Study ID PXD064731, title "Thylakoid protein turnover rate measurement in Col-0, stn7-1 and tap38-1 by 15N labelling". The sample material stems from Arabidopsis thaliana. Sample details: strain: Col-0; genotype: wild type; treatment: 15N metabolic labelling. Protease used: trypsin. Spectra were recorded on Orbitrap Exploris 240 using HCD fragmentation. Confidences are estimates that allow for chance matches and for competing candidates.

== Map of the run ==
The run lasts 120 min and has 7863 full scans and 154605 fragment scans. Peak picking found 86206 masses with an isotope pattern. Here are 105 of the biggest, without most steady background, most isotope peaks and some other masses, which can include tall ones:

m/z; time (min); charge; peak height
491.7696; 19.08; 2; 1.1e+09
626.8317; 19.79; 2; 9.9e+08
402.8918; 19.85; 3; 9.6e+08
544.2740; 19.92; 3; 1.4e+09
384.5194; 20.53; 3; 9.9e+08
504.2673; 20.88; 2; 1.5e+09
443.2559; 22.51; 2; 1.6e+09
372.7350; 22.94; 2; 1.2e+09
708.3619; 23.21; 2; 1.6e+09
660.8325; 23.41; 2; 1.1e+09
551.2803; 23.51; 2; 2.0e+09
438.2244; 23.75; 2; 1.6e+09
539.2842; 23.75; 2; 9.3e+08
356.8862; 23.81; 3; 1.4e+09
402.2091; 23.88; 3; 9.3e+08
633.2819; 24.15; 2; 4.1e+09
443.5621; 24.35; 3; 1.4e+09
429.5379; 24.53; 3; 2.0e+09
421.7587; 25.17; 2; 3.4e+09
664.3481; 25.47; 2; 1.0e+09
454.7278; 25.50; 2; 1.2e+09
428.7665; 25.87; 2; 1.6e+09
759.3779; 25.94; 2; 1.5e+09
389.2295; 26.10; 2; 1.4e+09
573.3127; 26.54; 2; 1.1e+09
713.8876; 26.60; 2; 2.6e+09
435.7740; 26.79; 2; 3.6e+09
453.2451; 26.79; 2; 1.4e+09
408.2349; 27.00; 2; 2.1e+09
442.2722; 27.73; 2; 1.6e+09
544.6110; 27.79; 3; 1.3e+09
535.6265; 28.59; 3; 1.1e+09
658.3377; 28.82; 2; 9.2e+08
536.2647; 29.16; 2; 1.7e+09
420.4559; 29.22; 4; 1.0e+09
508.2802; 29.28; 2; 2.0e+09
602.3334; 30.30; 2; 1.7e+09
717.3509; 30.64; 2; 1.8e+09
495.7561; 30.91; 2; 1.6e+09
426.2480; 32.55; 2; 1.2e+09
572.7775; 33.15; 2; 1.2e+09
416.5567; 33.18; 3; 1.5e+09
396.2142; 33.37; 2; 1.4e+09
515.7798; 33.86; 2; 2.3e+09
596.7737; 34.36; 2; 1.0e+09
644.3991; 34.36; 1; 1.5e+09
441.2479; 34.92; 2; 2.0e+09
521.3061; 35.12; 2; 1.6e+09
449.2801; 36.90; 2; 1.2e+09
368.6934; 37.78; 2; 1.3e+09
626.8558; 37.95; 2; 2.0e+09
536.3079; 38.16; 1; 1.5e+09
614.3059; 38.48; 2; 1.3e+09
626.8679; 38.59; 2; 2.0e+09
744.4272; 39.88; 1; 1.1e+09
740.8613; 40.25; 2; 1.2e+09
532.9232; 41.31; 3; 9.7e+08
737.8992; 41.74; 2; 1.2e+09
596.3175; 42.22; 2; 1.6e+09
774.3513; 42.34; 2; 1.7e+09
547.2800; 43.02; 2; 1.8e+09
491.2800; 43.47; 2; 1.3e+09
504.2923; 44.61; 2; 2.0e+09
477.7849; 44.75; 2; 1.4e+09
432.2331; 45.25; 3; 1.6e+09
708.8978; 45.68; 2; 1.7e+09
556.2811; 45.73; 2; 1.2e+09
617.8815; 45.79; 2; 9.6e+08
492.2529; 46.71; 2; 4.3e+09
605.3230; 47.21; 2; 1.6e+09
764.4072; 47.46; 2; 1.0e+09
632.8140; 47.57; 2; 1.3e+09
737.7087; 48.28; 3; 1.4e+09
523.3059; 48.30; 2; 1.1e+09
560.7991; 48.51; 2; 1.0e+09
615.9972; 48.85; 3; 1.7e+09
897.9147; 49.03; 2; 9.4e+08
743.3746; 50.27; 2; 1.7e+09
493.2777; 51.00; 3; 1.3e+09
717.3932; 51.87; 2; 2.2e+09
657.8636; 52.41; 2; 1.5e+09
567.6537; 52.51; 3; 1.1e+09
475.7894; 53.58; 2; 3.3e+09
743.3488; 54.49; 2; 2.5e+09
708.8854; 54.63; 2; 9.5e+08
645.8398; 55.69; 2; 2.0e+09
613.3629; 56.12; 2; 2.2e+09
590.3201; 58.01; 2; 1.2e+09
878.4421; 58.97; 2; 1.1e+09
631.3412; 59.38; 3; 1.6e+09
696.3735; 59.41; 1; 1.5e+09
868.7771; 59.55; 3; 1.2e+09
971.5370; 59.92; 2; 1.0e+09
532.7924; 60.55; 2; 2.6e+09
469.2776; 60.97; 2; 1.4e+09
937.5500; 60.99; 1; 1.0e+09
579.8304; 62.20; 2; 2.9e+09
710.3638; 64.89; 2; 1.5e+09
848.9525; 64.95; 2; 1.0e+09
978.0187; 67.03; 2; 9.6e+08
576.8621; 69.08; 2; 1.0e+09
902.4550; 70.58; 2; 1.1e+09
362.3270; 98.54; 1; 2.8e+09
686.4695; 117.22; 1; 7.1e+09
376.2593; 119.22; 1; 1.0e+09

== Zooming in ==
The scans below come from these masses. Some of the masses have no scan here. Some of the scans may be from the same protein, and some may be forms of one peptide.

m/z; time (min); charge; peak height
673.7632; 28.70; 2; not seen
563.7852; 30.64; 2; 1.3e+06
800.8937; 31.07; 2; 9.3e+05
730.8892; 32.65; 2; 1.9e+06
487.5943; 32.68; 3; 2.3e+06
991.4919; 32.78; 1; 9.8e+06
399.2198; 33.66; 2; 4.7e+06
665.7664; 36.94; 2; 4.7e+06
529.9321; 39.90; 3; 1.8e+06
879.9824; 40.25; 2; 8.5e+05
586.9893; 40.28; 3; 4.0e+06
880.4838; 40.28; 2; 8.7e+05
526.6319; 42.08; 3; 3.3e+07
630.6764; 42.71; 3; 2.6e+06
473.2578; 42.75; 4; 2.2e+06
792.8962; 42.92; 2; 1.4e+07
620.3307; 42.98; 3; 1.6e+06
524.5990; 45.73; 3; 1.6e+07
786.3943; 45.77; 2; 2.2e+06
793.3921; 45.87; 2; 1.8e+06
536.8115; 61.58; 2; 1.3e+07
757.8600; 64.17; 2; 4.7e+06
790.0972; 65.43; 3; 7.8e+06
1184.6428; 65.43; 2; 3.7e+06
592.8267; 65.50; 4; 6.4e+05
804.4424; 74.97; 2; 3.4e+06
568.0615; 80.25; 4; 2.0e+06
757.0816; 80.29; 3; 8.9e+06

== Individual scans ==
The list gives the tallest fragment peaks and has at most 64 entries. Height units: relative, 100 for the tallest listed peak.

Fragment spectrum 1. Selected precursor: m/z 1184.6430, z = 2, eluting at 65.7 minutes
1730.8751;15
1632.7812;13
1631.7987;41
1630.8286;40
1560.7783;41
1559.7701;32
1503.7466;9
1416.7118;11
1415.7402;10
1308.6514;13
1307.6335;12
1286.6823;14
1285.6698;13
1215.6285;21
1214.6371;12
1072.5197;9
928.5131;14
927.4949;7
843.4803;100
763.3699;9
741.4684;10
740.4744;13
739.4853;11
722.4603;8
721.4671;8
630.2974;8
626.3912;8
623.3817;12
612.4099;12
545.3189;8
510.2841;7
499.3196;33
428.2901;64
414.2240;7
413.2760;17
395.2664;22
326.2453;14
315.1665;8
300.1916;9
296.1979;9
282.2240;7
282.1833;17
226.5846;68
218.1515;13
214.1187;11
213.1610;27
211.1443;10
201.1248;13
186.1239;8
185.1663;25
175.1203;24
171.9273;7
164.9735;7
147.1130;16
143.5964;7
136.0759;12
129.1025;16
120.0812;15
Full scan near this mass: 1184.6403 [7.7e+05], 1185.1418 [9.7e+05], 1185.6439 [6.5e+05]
Shortlist:
  VLLSLNVAGSEAGTEGEEIAPLAK (prob. 0.90)
Protein: Granule-bound starch synthase 1, chloroplastic/amyloplastic (GBSS1, Q9MAQ0)
Fragment assignments:
y1-H2O 129.1025
y1 147.1130
a2 185.1663
y2-NH3 201.1248
b2 213.1610
y2 218.1515
IAP internal 282.1833
SLN internal 315.1665
b3 326.2453
b4-H2O 395.2664
b4 413.2760
y4 428.2901
y5 499.3196
y6 612.4099
b6-NH3 623.3817
b7-H2O 721.4671
b7 739.4853
y12 1214.6371
y13 1285.6698
y13 M+1 1286.6823

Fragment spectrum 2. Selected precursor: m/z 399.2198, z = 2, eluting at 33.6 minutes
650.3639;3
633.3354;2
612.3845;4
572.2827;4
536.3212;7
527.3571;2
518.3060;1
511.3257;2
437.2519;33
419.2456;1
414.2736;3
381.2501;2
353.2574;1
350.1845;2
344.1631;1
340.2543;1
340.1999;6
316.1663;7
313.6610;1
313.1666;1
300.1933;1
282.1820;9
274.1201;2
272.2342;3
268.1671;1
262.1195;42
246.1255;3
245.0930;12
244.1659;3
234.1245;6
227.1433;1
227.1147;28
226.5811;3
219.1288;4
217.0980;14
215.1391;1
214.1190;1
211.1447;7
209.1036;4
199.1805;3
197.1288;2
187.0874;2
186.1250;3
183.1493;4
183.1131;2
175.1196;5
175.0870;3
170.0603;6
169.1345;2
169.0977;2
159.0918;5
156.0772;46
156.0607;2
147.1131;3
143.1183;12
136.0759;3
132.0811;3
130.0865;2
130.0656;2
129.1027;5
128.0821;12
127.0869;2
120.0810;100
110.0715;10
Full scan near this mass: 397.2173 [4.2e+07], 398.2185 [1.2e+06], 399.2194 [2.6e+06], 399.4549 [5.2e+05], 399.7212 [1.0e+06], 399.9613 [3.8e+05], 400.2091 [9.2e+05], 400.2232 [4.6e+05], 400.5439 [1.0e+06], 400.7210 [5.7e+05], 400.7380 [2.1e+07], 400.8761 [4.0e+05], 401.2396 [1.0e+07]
Shortlist:
  FNVPLAH (prob. 0.99)
Protein: Granule-bound starch synthase 1, chloroplastic/amyloplastic (GBSS1, Q9MAQ0)
Fragment assignments:
immonium H 110.0715
immonium F 120.0810
y1 156.0772
VP-CO internal 169.1345
PL-CO internal 183.1493
NV-CO internal 186.1250
VP internal 197.1288
y2-H2O 209.1036
PL internal 211.1447
NV internal 214.1190
y4(2+) 219.1288
y2 227.1147
a2 234.1245
b2-NH3 245.0930
b2 262.1195
PLA internal 282.1820
y3 340.1999
b3-NH3 344.1631
VPLA internal 381.2501
y4 437.2519
y5 536.3212
y6-NH3 633.3354
y6 650.3639

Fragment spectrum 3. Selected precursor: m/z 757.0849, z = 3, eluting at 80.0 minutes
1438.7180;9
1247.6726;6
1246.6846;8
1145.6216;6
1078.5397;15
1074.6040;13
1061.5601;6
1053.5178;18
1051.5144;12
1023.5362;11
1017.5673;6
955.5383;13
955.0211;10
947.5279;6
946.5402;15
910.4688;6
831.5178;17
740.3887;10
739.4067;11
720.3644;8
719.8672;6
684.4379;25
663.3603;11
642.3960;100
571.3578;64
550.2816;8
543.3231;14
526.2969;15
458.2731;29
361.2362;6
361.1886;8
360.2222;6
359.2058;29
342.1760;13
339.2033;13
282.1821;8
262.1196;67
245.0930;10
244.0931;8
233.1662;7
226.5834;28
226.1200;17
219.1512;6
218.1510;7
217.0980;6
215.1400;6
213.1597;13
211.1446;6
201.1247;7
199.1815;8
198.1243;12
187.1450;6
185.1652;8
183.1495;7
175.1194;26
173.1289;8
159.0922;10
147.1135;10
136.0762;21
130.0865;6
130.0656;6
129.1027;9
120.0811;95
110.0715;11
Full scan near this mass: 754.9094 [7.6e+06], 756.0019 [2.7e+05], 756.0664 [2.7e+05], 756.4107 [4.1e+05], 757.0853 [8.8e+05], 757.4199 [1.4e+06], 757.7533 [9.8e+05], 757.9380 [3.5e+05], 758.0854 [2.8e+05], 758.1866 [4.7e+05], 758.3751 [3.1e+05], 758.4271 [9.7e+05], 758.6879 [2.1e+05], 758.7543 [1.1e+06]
Shortlist:
  FNVPLAHMITAGADFIIVPSR (prob. 0.99)
Protein: Granule-bound starch synthase 1, chloroplastic/amyloplastic (GBSS1, Q9MAQ0)
Fragment assignments:
immonium H 110.0715
immonium F 120.0811
y1 175.1194
PL-CO internal 183.1495
IV-CO internal 185.1652
IT-CO internal 187.1450
PL internal 211.1446
IV internal 213.1597
IT internal 215.1400
GAD internal 244.0931
b2-NH3 245.0930
b2 262.1196
PLA internal 282.1821
y3-NH3 342.1760
y3 359.2058
b3 361.1886
y4 458.2731
PLAHM internal 550.2816
y5 571.3578
y6 684.4379
b14(2+) 719.8672
b14(2+) M+1 720.3644
y7 831.5178
b8 910.4688
y8 946.5402
y18(2+) 955.0211
y9 1017.5673
b9 1023.5362
y20(2+) 1061.5601
y10 1074.6040
y11 1145.6216
y12 1246.6846
b14 1438.7180

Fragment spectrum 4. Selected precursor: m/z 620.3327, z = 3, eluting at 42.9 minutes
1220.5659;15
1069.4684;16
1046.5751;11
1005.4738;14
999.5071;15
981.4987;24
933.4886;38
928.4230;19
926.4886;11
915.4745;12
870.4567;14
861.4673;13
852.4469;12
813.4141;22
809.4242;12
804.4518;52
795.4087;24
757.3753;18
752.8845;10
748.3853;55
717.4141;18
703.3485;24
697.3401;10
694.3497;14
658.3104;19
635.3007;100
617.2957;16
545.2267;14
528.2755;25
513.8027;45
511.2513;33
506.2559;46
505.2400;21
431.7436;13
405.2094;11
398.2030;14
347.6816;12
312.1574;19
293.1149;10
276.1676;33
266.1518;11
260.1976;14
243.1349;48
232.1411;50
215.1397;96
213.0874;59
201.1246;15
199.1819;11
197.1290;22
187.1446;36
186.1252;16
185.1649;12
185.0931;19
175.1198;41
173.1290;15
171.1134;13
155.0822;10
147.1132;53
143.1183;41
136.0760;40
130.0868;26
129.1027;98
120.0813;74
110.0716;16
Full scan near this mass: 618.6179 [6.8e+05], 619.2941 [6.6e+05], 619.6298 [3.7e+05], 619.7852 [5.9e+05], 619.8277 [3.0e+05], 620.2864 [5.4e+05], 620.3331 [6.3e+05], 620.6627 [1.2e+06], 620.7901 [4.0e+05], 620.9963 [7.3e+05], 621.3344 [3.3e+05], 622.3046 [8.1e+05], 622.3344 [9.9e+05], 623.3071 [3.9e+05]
Shortlist:
  KVDANPSTLESSLQELK (prob. 0.90)
Protein: Thioredoxin-like protein Clot (At5g42850, Q9FMN4)
Fragment assignments:
y1-H2O 129.1027
y1-NH3 130.0868
y1 147.1132
y2 260.1976
b7-H2O(2+) 347.6816
b8-H2O(2+) 398.2030
b5-NH3 511.2513
b5 528.2755
b7-H2O 694.3497
y6 717.4141
b8-H2O 795.4087
y7 804.4518
b8 813.4141
y8-H2O 915.4745
b9 926.4886
y8 933.4886
y9 1046.5751

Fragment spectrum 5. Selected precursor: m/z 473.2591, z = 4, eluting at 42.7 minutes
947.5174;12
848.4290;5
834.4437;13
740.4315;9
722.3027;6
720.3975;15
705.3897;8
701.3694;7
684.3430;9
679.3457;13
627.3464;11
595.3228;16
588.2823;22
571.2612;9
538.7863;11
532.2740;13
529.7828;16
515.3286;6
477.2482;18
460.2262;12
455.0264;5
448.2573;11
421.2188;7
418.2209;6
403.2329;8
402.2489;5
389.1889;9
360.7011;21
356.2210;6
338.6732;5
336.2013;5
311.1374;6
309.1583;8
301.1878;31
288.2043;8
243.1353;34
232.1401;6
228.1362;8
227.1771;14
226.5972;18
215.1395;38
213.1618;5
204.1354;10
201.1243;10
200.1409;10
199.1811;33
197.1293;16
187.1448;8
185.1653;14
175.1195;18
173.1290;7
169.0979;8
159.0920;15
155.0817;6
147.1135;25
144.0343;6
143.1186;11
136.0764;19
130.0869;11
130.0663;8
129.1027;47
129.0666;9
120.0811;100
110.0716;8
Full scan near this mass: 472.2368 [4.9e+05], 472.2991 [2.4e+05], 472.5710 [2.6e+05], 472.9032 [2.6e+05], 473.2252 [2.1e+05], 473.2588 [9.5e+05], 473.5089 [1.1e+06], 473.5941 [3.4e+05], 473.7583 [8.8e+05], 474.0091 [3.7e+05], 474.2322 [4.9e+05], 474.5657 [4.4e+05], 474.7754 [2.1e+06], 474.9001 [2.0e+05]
Shortlist:
  KMEAQILELEEKFPGK (prob. 0.99)
Protein: Granule-bound starch synthase 1, chloroplastic/amyloplastic (GBSS1, Q9MAQ0)
Fragment assignments:
immonium F 120.0811
y1-H2O 129.1027
y1-NH3 130.0869
y1 147.1135
y2 204.1354
y3 301.1878
ILE internal 356.2210
b3 389.1889
y4 448.2573
b4 460.2262
y9-H2O(2+) 529.7828
y9(2+) 538.7863
b5-NH3 571.2612
b5 588.2823
y10(2+) 595.3228
b6-NH3 684.3430
b6 701.3694
y6 705.3897
y7 834.4437
y8 947.5174

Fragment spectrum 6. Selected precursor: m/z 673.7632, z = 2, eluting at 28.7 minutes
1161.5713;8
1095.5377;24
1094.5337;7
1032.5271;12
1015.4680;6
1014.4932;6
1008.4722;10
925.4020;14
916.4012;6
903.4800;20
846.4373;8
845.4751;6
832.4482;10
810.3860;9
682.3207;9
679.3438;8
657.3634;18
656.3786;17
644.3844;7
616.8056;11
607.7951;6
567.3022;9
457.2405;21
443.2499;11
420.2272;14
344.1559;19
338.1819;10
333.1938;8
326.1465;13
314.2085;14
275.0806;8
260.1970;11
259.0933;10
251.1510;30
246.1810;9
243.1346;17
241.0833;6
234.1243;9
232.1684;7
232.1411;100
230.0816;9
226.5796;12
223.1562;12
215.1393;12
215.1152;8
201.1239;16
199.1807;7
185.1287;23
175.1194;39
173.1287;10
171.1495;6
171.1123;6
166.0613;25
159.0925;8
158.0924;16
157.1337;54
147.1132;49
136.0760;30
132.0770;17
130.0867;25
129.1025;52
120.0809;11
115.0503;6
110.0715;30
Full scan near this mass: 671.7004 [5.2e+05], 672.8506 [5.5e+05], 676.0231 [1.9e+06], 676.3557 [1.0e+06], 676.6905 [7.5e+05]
Shortlist:
  NC[+57.0215]M[+15.9949]DQDFSWK (prob. 0.99)
Protein: Granule-bound starch synthase 1, chloroplastic/amyloplastic (GBSS1, Q9MAQ0)
Fragment assignments:
immonium F 120.0809
y1-H2O 129.1025
y1-NH3 130.0867
y1 147.1132
immonium W 159.0925
b2 275.0806
y2 333.1938
y3 420.2272
y4 567.3022
y5 682.3207
y6 810.3860
y7 925.4020

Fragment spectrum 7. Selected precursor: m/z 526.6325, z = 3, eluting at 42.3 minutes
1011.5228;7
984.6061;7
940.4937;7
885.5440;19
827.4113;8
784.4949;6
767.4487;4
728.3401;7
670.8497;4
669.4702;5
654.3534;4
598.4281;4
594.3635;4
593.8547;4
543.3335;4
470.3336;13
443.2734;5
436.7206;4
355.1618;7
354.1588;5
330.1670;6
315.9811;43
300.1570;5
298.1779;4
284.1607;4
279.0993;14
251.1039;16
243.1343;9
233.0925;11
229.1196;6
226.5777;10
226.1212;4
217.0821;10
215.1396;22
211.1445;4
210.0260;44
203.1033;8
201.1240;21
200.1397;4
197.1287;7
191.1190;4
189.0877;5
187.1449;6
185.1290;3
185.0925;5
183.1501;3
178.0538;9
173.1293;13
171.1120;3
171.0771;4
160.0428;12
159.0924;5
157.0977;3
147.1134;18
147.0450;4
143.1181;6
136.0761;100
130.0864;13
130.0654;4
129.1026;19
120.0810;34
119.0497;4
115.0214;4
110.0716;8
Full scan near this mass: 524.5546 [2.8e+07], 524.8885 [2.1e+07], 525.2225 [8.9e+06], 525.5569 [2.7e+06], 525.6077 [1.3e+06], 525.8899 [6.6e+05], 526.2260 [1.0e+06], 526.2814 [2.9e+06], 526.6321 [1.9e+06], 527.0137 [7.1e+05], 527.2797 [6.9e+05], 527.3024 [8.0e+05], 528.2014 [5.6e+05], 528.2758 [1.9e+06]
Shortlist:
  YDITTVTDAKPLIK (prob. 0.99)
Protein: Granule-bound starch synthase 1, chloroplastic/amyloplastic (GBSS1, Q9MAQ0)
Fragment assignments:
y1-H2O 129.1026
y1-NH3 130.0864
immonium Y 136.0761
y1 147.1134
y3(2+) 187.1449
a2 251.1039
b2 279.0993
DIT internal 330.1670
y8(2+) 443.2734
y4 470.3336
y10(2+) 543.3335
y11(2+) 593.8547
y5 598.4281
y6 669.4702
y7 784.4949
y8 885.5440
y9 984.6061

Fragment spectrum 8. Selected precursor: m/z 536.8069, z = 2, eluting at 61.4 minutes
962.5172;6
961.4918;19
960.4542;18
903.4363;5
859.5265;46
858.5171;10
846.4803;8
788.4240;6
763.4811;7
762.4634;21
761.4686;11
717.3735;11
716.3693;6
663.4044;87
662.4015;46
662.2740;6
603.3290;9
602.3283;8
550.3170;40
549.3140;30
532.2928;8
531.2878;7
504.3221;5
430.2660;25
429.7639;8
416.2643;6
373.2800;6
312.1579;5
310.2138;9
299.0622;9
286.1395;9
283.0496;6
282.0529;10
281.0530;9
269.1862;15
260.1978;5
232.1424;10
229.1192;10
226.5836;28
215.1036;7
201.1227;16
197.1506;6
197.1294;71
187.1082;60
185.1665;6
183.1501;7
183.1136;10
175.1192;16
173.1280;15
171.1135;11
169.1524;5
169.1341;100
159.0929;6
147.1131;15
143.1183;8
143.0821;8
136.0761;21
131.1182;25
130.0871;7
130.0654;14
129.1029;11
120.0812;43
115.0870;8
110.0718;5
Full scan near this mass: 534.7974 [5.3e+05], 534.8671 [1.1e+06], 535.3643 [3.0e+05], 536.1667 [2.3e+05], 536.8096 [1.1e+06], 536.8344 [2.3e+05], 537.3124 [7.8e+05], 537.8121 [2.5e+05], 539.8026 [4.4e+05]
Shortlist:
  DVPVIGFIGR (prob. 0.90)
Protein: Granule-bound starch synthase 1, chloroplastic/amyloplastic (GBSS1, Q9MAQ0)
Fragment assignments:
immonium F 120.0812
y1 175.1192
a2 187.1082
b2 215.1036
y2 232.1424
PVI internal 310.2138
b3 312.1579
y8(2+) 429.7639
y5-NH3 532.2928
y5 549.3140
y6 662.4015
y7 761.4686
y8 858.5171

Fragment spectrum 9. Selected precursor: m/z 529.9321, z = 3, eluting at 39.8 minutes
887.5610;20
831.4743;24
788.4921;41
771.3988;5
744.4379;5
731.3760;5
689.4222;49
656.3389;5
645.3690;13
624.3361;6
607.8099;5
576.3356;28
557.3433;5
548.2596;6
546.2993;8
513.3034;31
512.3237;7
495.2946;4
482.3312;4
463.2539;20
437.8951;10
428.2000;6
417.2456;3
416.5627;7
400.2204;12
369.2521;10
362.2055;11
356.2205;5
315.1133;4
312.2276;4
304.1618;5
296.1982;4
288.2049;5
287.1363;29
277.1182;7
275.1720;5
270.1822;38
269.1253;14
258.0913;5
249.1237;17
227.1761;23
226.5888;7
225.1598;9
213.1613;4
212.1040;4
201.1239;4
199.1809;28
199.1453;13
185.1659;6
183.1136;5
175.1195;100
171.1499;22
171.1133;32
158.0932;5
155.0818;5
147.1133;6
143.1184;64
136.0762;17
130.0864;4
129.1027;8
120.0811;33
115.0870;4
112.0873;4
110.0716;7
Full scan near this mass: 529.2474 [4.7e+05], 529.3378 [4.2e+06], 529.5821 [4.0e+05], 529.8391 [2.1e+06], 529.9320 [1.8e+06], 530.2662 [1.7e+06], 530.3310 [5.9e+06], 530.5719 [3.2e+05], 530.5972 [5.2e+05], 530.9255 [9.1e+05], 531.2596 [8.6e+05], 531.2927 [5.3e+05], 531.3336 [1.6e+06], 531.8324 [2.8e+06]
Shortlist:
  FEPC[+57.0215]GLIQLHAM[+15.9949]R (prob. 0.90)
Protein: Granule-bound starch synthase 1, chloroplastic/amyloplastic (GBSS1, Q9MAQ0)
Fragment assignments:
immonium H 110.0716
immonium R-NH3 112.0873
immonium F 120.0811
y1-NH3 158.0932
y1 175.1195
a2 249.1237
b2 277.1182
PC[+57.0215]G internal 315.1133
PC[+57.0215]GL internal 428.2000
y11(3+) 437.8951
y10(2+) 607.8099
y11-CH4SO(2+) 624.3361
y11(2+) 656.3389
y6 771.3988
Probable co-eluting peptide: GIVVLITSQK, 2+, precursor 529.33. Ions: y1 147.1133, b2 171.1133, b3 270.1822, y2 275.1720, y3 362.2055, b4 369.2521, y4 463.2539, y5 576.3356, y6 689.4222, y7 788.4921, y8 887.5610

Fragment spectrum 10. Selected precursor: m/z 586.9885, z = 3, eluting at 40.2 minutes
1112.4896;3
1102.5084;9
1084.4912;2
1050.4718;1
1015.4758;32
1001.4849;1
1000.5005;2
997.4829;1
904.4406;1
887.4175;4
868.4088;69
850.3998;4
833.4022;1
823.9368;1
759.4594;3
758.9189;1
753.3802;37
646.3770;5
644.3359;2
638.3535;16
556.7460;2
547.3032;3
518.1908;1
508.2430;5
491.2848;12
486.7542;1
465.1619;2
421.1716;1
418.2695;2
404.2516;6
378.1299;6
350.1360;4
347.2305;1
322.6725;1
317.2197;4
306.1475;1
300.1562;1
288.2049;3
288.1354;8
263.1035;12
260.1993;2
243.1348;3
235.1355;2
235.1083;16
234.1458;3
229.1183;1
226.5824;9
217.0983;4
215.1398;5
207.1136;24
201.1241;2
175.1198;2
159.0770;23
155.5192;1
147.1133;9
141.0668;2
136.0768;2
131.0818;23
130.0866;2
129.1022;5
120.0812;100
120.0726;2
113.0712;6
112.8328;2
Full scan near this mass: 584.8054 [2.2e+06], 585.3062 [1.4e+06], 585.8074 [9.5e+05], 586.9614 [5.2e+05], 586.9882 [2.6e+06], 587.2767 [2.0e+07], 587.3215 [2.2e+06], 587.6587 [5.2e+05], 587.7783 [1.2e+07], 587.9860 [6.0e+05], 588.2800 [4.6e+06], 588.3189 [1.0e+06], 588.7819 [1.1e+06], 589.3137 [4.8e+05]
Shortlist:
  LEEQKGSDILVEAISK (prob. 0.90)
Protein: Granule-bound starch synthase 1, chloroplastic/amyloplastic (GBSS1, Q9MAQ0)
Fragment assignments:
y1-H2O 129.1022
y1-NH3 130.0866
y1 147.1133
y4-NH3(2+) 201.1241
a2 215.1398
y2 234.1458
b2 243.1348
y3 347.2305
y4 418.2695
y5 547.3032
y6 646.3770
y14(2+) 758.9189
y7 759.4594
b8 887.4175
b9 1000.5005

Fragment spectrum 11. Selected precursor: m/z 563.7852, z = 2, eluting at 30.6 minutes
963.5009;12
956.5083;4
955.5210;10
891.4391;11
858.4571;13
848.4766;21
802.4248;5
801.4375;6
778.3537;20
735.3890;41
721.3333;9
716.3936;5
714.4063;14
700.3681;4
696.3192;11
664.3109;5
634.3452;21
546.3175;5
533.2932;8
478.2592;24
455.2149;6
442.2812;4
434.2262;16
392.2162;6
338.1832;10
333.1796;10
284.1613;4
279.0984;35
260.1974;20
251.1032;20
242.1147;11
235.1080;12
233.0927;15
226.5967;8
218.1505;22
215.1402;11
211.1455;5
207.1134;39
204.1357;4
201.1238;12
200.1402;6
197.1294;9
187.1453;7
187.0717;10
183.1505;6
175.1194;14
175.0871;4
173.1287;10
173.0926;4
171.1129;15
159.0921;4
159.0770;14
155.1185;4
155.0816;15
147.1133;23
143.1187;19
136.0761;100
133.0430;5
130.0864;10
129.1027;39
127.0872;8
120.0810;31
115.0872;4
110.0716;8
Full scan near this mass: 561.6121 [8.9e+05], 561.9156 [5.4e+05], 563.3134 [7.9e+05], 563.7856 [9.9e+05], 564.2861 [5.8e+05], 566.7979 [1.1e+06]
Compared with scan 7, the neutral mass is about 451.32 Da lighter. Shared peaks include scan 7's b2 and y1. Shifted by that mass: scan 7's y6 to 218.1505 (y2 here), y7 to 333.1796 (y3 here), y8 to 434.2262 (y4 here), y9 to 533.2932 (y5 here).
Shortlist:
  YDITTVTDAK (prob. 0.99)
Protein: Granule-bound starch synthase 1, chloroplastic/amyloplastic (GBSS1, Q9MAQ0)
Fragment assignments:
y1-H2O 129.1027
y1-NH3 130.0864
immonium Y 136.0761
y1 147.1133
y2-H2O 200.1402
y2-NH3 201.1238
y2 218.1505
a2 251.1032
b2 279.0984
y3 333.1796
y4 434.2262
y5 533.2932
y6 634.3452
y7 735.3890
y8 848.4766
y9 963.5009

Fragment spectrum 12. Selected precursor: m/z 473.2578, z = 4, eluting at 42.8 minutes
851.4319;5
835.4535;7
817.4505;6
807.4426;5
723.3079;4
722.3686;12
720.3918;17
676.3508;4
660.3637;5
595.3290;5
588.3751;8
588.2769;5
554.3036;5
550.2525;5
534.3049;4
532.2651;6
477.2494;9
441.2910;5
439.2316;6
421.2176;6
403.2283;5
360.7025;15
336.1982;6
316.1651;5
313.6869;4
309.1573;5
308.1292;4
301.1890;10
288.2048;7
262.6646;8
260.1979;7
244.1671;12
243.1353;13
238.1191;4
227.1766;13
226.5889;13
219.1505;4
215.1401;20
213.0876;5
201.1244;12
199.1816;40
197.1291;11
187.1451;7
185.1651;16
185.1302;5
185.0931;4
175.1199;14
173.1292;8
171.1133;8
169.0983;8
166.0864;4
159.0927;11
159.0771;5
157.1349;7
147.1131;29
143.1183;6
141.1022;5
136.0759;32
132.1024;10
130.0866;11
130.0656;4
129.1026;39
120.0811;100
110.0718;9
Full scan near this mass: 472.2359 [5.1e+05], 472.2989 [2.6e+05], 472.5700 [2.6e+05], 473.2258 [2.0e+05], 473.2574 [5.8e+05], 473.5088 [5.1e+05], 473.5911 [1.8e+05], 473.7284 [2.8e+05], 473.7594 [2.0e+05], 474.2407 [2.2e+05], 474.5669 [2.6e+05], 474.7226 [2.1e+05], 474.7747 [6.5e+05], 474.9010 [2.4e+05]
Same precursor as scan 5 and at about the same time. Recurring here: that scan's b5, y1, y3 and y10(2+).
Shortlist:
  KMEAQILELEEKFPGK (prob. 0.90)
Protein: Granule-bound starch synthase 1, chloroplastic/amyloplastic (GBSS1, Q9MAQ0)
Fragment assignments:
immonium F 120.0811
y1-H2O 129.1026
y1-NH3 130.0866
y1 147.1131
y3 301.1890
b5 588.2769
y10(2+) 595.3290

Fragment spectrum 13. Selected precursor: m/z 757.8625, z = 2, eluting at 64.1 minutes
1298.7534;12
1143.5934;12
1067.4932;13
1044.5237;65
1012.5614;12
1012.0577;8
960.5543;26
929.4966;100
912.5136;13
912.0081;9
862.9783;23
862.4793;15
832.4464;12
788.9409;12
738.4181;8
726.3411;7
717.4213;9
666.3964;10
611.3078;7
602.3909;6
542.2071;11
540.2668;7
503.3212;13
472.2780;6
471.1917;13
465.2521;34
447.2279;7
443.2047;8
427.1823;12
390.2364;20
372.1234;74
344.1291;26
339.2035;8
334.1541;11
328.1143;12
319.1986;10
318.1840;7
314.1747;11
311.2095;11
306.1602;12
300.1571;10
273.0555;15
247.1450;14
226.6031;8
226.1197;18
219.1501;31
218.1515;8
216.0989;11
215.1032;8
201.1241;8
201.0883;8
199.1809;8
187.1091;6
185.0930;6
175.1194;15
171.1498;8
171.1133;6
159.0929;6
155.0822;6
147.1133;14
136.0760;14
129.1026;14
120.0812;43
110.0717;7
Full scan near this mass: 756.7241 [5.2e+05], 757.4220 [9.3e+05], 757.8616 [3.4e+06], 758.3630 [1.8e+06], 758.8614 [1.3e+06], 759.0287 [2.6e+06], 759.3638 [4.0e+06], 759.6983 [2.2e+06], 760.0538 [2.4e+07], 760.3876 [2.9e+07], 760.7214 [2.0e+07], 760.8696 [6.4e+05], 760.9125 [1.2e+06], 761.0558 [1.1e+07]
Shortlist:
  C[+39.9949]EVVDPDDVIATAK (prob. 0.75)
  another sequence or form (prob. 0.25)
Protein: Granule-bound starch synthase 1, chloroplastic/amyloplastic (GBSS1, Q9MAQ0), if the peptide is right
Fragment assignments:
y1-H2O 129.1026
y1 147.1133
VD-CO internal 187.1091
y2-NH3 201.1241
VD internal 215.1032
y2 218.1515
b2 273.0555
VVD internal 314.1747
y3 319.1986
DPD internal 328.1143
a3 344.1291
b3 372.1234
y4 390.2364
VDPD internal 427.1823
y9(2+) 465.2521
b4 471.1917
y5 503.3212
PDDVI internal 540.2668
y6 602.3909
PDDVIA internal 611.3078
y7 717.4213
y8 832.4464
y9 929.4966
y10 1044.5237
y11 1143.5934

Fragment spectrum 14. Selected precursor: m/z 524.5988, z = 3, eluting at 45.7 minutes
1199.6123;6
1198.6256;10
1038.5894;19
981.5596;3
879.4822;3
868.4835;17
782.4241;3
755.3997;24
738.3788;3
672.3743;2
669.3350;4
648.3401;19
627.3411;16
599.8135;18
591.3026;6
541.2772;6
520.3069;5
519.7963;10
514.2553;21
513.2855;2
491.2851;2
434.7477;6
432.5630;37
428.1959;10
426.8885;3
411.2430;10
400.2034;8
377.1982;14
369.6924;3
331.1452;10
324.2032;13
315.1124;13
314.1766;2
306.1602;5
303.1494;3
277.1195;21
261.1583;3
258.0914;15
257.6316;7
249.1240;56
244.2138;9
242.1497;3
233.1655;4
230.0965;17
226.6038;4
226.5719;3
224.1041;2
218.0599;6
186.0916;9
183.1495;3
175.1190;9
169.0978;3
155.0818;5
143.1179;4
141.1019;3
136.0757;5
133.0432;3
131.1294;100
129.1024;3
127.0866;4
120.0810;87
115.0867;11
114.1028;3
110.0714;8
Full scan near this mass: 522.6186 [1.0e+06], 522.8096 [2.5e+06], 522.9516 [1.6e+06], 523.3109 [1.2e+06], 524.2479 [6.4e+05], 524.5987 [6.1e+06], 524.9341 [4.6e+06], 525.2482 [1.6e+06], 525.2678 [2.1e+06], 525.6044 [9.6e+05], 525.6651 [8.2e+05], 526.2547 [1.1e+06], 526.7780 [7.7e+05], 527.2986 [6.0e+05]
Compared with scan 9, this peptide measures about 16.00 Da lighter. The peaks in common include scan 9's b2 and y1. Shifted by that mass, divided by the ion's charge: scan 9's y6 to 755.3997, y10(2+) to 599.8135, y11(2+) to 648.3401, y11(3+) to 432.5630.
Shortlist:
  FEPC[+57.0215]GLIQLHAMR (prob. 0.99)
Protein: Granule-bound starch synthase 1, chloroplastic/amyloplastic (GBSS1, Q9MAQ0)
Fragment assignments:
immonium H 110.0714
immonium F 120.0810
immonium C(cam) 133.0432
y1 175.1190
C[+57.0215]G internal 218.0599
PC[+57.0215]-CO internal 230.0965
IQ internal 242.1497
a2 249.1240
y4(2+) 257.6316
PC[+57.0215] internal 258.0914
b2 277.1195
y2 306.1602
y5(2+) 314.1766
PC[+57.0215]G internal 315.1124
C[+57.0215]GL internal 331.1452
y6-NH3(2+) 369.6924
y3 377.1982
PC[+57.0215]GL internal 428.1959
y11(3+) 432.5630
y7(2+) 434.7477
y8(2+) 491.2851
y4 514.2553
y9(2+) 519.7963
PC[+57.0215]GLI internal 541.2772
y10-NH3(2+) 591.3026
y10(2+) 599.8135
y5 627.3411
y11(2+) 648.3401
PC[+57.0215]GLIQ internal 669.3350
y6-NH3 738.3788
y6 755.3997
y7 868.4835
y8 981.5596
y9 1038.5894
y10 1198.6256

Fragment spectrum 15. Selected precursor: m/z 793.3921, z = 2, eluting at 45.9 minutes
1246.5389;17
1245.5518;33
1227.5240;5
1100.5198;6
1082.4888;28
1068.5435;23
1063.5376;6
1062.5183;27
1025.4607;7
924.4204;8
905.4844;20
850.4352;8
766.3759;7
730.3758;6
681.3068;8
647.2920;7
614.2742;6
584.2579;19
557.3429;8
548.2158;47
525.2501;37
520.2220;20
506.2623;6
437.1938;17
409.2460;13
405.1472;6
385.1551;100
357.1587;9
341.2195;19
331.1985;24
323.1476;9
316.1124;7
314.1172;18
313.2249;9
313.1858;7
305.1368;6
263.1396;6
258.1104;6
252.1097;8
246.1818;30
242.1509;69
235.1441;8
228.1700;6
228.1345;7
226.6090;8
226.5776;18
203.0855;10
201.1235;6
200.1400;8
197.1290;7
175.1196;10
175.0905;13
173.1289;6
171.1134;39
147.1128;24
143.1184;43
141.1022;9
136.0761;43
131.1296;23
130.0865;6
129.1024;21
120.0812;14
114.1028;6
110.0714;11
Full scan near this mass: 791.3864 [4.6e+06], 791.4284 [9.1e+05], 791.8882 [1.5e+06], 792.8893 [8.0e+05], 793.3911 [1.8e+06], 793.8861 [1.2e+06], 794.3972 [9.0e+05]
Shortlist:
  AVAVYGTSAMQ[+0.9840]EMVK (prob. 0.95)
Protein: Granule-bound starch synthase 1, chloroplastic/amyloplastic (GBSS1, Q9MAQ0)
Fragment assignments:
y1-H2O 129.1024
y1-NH3 130.0865
immonium Y 136.0761
a2 143.1184
y1 147.1128
b2 171.1134
y2-H2O 228.1700
b3 242.1509
y2 246.1818
a4 313.2249
b4 341.2195
y4 506.2623
y11-H2O(2+) 614.2742
y8 924.4204
y9 1025.4607
y10 1082.4888
y11 1245.5518

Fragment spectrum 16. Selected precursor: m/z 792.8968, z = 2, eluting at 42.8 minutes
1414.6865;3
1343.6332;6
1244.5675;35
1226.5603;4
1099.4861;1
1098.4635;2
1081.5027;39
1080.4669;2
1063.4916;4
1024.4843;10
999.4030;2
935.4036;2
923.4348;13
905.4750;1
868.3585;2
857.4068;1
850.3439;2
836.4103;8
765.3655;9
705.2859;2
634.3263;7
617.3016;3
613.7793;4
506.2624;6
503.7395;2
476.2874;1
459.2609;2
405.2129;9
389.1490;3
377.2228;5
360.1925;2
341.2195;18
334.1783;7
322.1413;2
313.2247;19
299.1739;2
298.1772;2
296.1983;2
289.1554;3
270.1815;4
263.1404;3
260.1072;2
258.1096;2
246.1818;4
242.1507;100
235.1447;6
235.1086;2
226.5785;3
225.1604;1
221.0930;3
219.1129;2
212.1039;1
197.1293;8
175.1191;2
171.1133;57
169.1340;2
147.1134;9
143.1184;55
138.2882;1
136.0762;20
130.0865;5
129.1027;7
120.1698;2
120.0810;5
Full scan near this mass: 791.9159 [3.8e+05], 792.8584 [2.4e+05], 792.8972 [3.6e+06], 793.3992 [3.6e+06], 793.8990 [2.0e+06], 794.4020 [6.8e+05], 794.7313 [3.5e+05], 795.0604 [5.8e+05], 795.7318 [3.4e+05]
Against scan 15, the neutral mass is about 0.99 Da lighter. Recurring here: scan 15's b2, b3, b4, y1, y2 and y4. Shifted by that mass: that scan's y8 to 923.4348, y9 to 1024.4843, y10 to 1081.5027, y11 to 1244.5675.
Shortlist:
  AVAVYGTSAMQEMVK (prob. 0.99)
Protein: Granule-bound starch synthase 1, chloroplastic/amyloplastic (GBSS1, Q9MAQ0)
Fragment assignments:
y1-H2O 129.1027
y1-NH3 130.0865
immonium Y 136.0762
a2 143.1184
y1 147.1134
b2 171.1133
YG internal 221.0930
VY-CO internal 235.1447
b3 242.1507
y2 246.1818
QE internal 258.1096
MQ internal 260.1072
VY internal 263.1404
VAV internal 270.1815
a4 313.2247
YGT internal 322.1413
AVY internal 334.1783
b4 341.2195
y3-NH3 360.1925
y3 377.2228
MQE internal 389.1490
y9-H2O(2+) 503.7395
y4 506.2624
y11-H2O(2+) 613.7793
y5-NH3 617.3016
y5 634.3263
y6 765.3655
y7 836.4103
y8 923.4348
y9 1024.4843
y10-H2O 1063.4916
y10 1081.5027
y11-H2O 1226.5603
y11 1244.5675
y12 1343.6332
y13 1414.6865

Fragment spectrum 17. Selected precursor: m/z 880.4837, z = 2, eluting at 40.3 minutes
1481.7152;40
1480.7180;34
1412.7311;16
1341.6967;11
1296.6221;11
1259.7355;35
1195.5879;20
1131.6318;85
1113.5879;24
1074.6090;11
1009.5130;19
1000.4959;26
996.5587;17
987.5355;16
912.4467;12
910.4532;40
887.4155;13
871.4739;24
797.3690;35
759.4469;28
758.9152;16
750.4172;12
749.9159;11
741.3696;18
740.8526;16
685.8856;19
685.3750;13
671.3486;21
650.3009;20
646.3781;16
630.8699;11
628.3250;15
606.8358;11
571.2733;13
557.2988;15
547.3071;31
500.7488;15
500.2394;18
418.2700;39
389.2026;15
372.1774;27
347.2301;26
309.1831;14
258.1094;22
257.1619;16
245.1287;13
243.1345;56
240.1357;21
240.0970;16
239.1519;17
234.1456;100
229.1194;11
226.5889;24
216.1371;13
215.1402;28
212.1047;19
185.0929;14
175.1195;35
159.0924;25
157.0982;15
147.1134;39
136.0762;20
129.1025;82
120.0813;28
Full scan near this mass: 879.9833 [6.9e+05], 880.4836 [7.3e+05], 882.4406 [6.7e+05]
Shortlist:
  LEEQKGSDILVEAISK at M+1 (prob. 0.99)
Protein: Granule-bound starch synthase 1, chloroplastic/amyloplastic (GBSS1, Q9MAQ0)
Fragment assignments:
y1-H2O 129.1025
y1 147.1134
a2 215.1402
y2-H2O 216.1371
DI internal 229.1194
y2 234.1456
EQ-H2O internal 240.0970
b2 243.1345
QK internal 257.1619
EQ internal 258.1094
y3 347.2301
b3 372.1774
y4 418.2700
b4 500.2394
b9(2+) 500.7488
y5 547.3071
b10(2+) 557.2988
b11(2+) 606.8358
b5 628.3250
y6 646.3781
b12(2+) 671.3486
y13-NH3(2+) 685.8856
y14-H2O(2+) 749.9159
y14-H2O(2+) M+1 750.4172
y14(2+) 758.9152
prec-NH3(2+) 871.4739
b8 887.4155
b9 1000.4959
y10 1074.6090
b10 1113.5879
y11 1131.6318
y12 1259.7355
b12 1341.6967
b13 1412.7311

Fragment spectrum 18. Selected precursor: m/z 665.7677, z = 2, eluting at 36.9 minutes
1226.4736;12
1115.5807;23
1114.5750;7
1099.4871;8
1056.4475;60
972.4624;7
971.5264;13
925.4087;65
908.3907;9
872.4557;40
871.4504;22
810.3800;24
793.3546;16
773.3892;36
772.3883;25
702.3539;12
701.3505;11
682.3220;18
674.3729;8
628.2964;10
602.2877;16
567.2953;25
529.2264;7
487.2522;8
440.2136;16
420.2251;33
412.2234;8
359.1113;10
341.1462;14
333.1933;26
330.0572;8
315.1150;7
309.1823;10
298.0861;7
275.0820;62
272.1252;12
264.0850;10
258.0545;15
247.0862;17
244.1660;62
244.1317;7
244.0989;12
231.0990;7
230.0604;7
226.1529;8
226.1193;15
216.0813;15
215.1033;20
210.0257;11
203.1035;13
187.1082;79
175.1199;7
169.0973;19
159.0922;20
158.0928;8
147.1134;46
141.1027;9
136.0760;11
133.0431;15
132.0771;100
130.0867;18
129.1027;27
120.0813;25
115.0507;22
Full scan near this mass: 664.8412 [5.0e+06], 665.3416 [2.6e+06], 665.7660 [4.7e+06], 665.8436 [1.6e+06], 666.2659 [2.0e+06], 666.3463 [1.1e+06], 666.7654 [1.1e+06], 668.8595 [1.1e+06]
Against scan 6, the neutral mass is about 15.99 Da lighter. Shared peaks include scan 6's b2, y1, y2, y3, y4, y5, y6 and y7.
Shortlist:
  NC[+57.0215]MDQDFSWK (prob. 0.99)
Protein: Granule-bound starch synthase 1, chloroplastic/amyloplastic (GBSS1, Q9MAQ0)
Fragment assignments:
immonium F 120.0813
y1-H2O 129.1027
y1-NH3 130.0867
immonium C(cam) 133.0431
y1 147.1134
immonium W 159.0922
a2 247.0862
b2-NH3 258.0545
b2 275.0820
y2 333.1933
y3 420.2251
y4 567.2953
y5 682.3220
y6-NH3 793.3546
y6 810.3800
y7 925.4087
y8 1056.4475

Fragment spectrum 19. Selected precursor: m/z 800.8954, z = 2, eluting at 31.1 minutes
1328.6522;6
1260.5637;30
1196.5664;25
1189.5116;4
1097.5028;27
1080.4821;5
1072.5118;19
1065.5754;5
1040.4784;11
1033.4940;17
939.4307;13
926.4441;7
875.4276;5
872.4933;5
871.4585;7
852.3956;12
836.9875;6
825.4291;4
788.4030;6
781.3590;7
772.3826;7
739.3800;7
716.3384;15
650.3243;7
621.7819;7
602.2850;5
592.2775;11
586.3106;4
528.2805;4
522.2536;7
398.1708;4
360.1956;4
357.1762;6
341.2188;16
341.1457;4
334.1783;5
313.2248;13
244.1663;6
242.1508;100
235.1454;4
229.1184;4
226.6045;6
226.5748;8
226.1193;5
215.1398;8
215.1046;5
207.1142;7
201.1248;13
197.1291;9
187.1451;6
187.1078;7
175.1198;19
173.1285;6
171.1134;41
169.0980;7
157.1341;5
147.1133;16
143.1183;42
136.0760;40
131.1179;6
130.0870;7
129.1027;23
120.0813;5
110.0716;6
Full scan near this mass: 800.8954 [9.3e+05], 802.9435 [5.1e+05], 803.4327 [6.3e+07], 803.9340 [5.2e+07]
Relative to scan 16, the neutral mass is about 16.00 Da heavier. Shared peaks include that scan's b2, b3, b4 and y1. Moved by the same mass: that scan's y5 to 650.3243, y6 to 781.3590, y7 to 852.3956, y8 to 939.4307, y9 to 1040.4784.
Shortlist:
  AVAVYGTSAMQEM[+15.9949]VK (prob. 0.95)
Protein: Granule-bound starch synthase 1, chloroplastic/amyloplastic (GBSS1, Q9MAQ0)
Fragment assignments:
y1-H2O 129.1027
y1-NH3 130.0870
immonium Y 136.0760
a2 143.1183
y1 147.1133
b2 171.1134
b3 242.1508
a4 313.2248
AVY internal 334.1783
b4 341.2188
y11-H2O(2+) 621.7819
y5 650.3243
y6 781.3590
y7-CH4SO 788.4030
y7 852.3956
y8-CH4SO 875.4276
y8 939.4307
y9 1040.4784
y10-NH3 1080.4821
y10 1097.5028
y11-CH4SO 1196.5664
y11 1260.5637

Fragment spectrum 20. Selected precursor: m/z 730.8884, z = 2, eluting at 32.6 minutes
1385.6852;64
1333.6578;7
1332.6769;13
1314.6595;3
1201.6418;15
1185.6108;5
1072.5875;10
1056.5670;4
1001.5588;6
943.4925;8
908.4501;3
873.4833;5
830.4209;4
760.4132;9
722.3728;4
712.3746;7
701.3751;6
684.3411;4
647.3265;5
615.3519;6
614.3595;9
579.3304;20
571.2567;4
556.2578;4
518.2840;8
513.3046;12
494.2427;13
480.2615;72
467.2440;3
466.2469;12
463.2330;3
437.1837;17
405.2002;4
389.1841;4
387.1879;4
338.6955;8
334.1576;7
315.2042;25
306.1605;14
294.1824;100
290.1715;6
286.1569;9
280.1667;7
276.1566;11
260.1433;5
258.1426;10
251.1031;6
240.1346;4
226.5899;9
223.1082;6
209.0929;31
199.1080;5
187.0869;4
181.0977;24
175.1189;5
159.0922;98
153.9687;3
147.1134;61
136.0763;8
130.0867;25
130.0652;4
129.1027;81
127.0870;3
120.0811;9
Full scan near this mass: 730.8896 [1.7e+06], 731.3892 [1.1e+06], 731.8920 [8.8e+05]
Relative to scan 5, the neutral mass is about 429.25 Da lighter. The peaks in common include scan 5's b3, b6 and y1. Shifted by that mass: that scan's y7 to 405.2002 (y3 here), y8 to 518.2840 (y4 here).
Shortlist:
  KMEAQILELEEK (prob. 0.99)
Protein: Granule-bound starch synthase 1, chloroplastic/amyloplastic (GBSS1, Q9MAQ0)
Fragment assignments:
y1-H2O 129.1027
y1-NH3 130.0867
y1 147.1134
y2-H2O 258.1426
b2 260.1433
y2 276.1566
y3-H2O 387.1879
b3 389.1841
y3 405.2002
y4 518.2840
b5-NH3 571.2567
y5 647.3265
b6-NH3 684.3411
b6 701.3751
prec-NH3(2+) 722.3728
y6 760.4132
y7 873.4833
b8 943.4925
y8 1001.5588
b9 1056.5670
y9 1072.5875
b10 1185.6108
y10 1201.6418
b11 1314.6595
y11 1332.6769

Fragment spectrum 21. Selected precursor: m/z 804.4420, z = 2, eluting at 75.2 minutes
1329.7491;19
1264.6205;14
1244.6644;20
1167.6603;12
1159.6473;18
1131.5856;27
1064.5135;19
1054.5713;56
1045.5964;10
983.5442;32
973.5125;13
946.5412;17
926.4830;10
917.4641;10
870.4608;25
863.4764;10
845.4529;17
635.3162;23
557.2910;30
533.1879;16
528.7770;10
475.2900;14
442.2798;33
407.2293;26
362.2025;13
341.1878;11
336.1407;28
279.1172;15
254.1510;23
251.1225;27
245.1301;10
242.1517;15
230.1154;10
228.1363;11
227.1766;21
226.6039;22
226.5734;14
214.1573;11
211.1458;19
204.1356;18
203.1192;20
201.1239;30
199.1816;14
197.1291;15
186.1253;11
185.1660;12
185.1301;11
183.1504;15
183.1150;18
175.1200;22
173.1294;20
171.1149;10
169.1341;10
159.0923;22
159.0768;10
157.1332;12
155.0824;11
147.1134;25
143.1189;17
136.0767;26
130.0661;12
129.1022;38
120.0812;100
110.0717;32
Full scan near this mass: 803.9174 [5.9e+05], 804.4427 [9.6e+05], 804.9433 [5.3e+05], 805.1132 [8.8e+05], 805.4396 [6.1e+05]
Shortlist:
  FMGLNVQMVILGTGK (prob. 0.99)
Protein: Granule-bound starch synthase 1, chloroplastic/amyloplastic (GBSS1, Q9MAQ0)
Fragment assignments:
immonium F 120.0812
y1-H2O 129.1022
y1 147.1134
y2-H2O 186.1253
y2 204.1356
a2 251.1225
b2 279.1172
b3 336.1407
y4 362.2025
y5 475.2900
y9 946.5412
y10 1045.5964
y11 1159.6473
y13 1329.7491

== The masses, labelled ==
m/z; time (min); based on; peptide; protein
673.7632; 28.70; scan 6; NC[+57.0215]M[+15.9949]DQDFSWK; GBSS1
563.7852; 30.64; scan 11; YDITTVTDAK; GBSS1
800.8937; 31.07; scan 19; AVAVYGTSAMQEM[+15.9949]VK; GBSS1
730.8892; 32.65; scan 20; KMEAQILELEEK; GBSS1
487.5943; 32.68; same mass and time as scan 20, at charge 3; KMEAQILELEEK; GBSS1
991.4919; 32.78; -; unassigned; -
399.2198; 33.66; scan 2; FNVPLAH; GBSS1
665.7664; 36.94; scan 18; NC[+57.0215]MDQDFSWK; GBSS1
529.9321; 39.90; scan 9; FEPC[+57.0215]GLIQLHAM[+15.9949]R; GBSS1
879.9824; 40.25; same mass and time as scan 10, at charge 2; LEEQKGSDILVEAISK; GBSS1
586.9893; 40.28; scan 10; LEEQKGSDILVEAISK; GBSS1
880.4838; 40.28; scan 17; LEEQKGSDILVEAISK at M+1; GBSS1
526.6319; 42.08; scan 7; YDITTVTDAKPLIK; GBSS1
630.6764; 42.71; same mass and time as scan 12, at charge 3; KMEAQILELEEKFPGK; GBSS1
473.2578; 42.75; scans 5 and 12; KMEAQILELEEKFPGK; GBSS1
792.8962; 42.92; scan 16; AVAVYGTSAMQEMVK; GBSS1
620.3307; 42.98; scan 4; KVDANPSTLESSLQELK; At5g42850
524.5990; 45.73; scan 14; FEPC[+57.0215]GLIQLHAMR; GBSS1
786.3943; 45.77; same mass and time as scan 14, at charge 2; FEPC[+57.0215]GLIQLHAMR; GBSS1
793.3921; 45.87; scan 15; AVAVYGTSAMQ[+0.9840]EMVK; GBSS1
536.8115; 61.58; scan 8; DVPVIGFIGR; GBSS1
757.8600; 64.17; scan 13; C[+39.9949]EVVDPDDVIATAK (uncertain); GBSS1, if the peptide is right
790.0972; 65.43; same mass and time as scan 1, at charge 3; VLLSLNVAGSEAGTEGEEIAPLAK; GBSS1
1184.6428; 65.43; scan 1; VLLSLNVAGSEAGTEGEEIAPLAK; GBSS1
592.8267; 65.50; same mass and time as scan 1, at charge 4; VLLSLNVAGSEAGTEGEEIAPLAK; GBSS1
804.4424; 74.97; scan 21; FMGLNVQMVILGTGK; GBSS1
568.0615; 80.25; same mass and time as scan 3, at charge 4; FNVPLAHMITAGADFIIVPSR; GBSS1
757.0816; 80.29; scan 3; FNVPLAHMITAGADFIIVPSR; GBSS1

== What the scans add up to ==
- Scans 1, 2, 3, 5, 6, 7, 8, 9, 10, 11, 12, 14, 15, 16, 17, 18, 19, 20 and 21: 13 peptides of Granule-bound starch synthase 1, chloroplastic/amyloplastic (GBSS1, Q9MAQ0). These scans cover residues 373-386, 400-440, 442-457, 464-497, 548-572 and 581-604 of its 610 residues. Scan 13 may belong here too.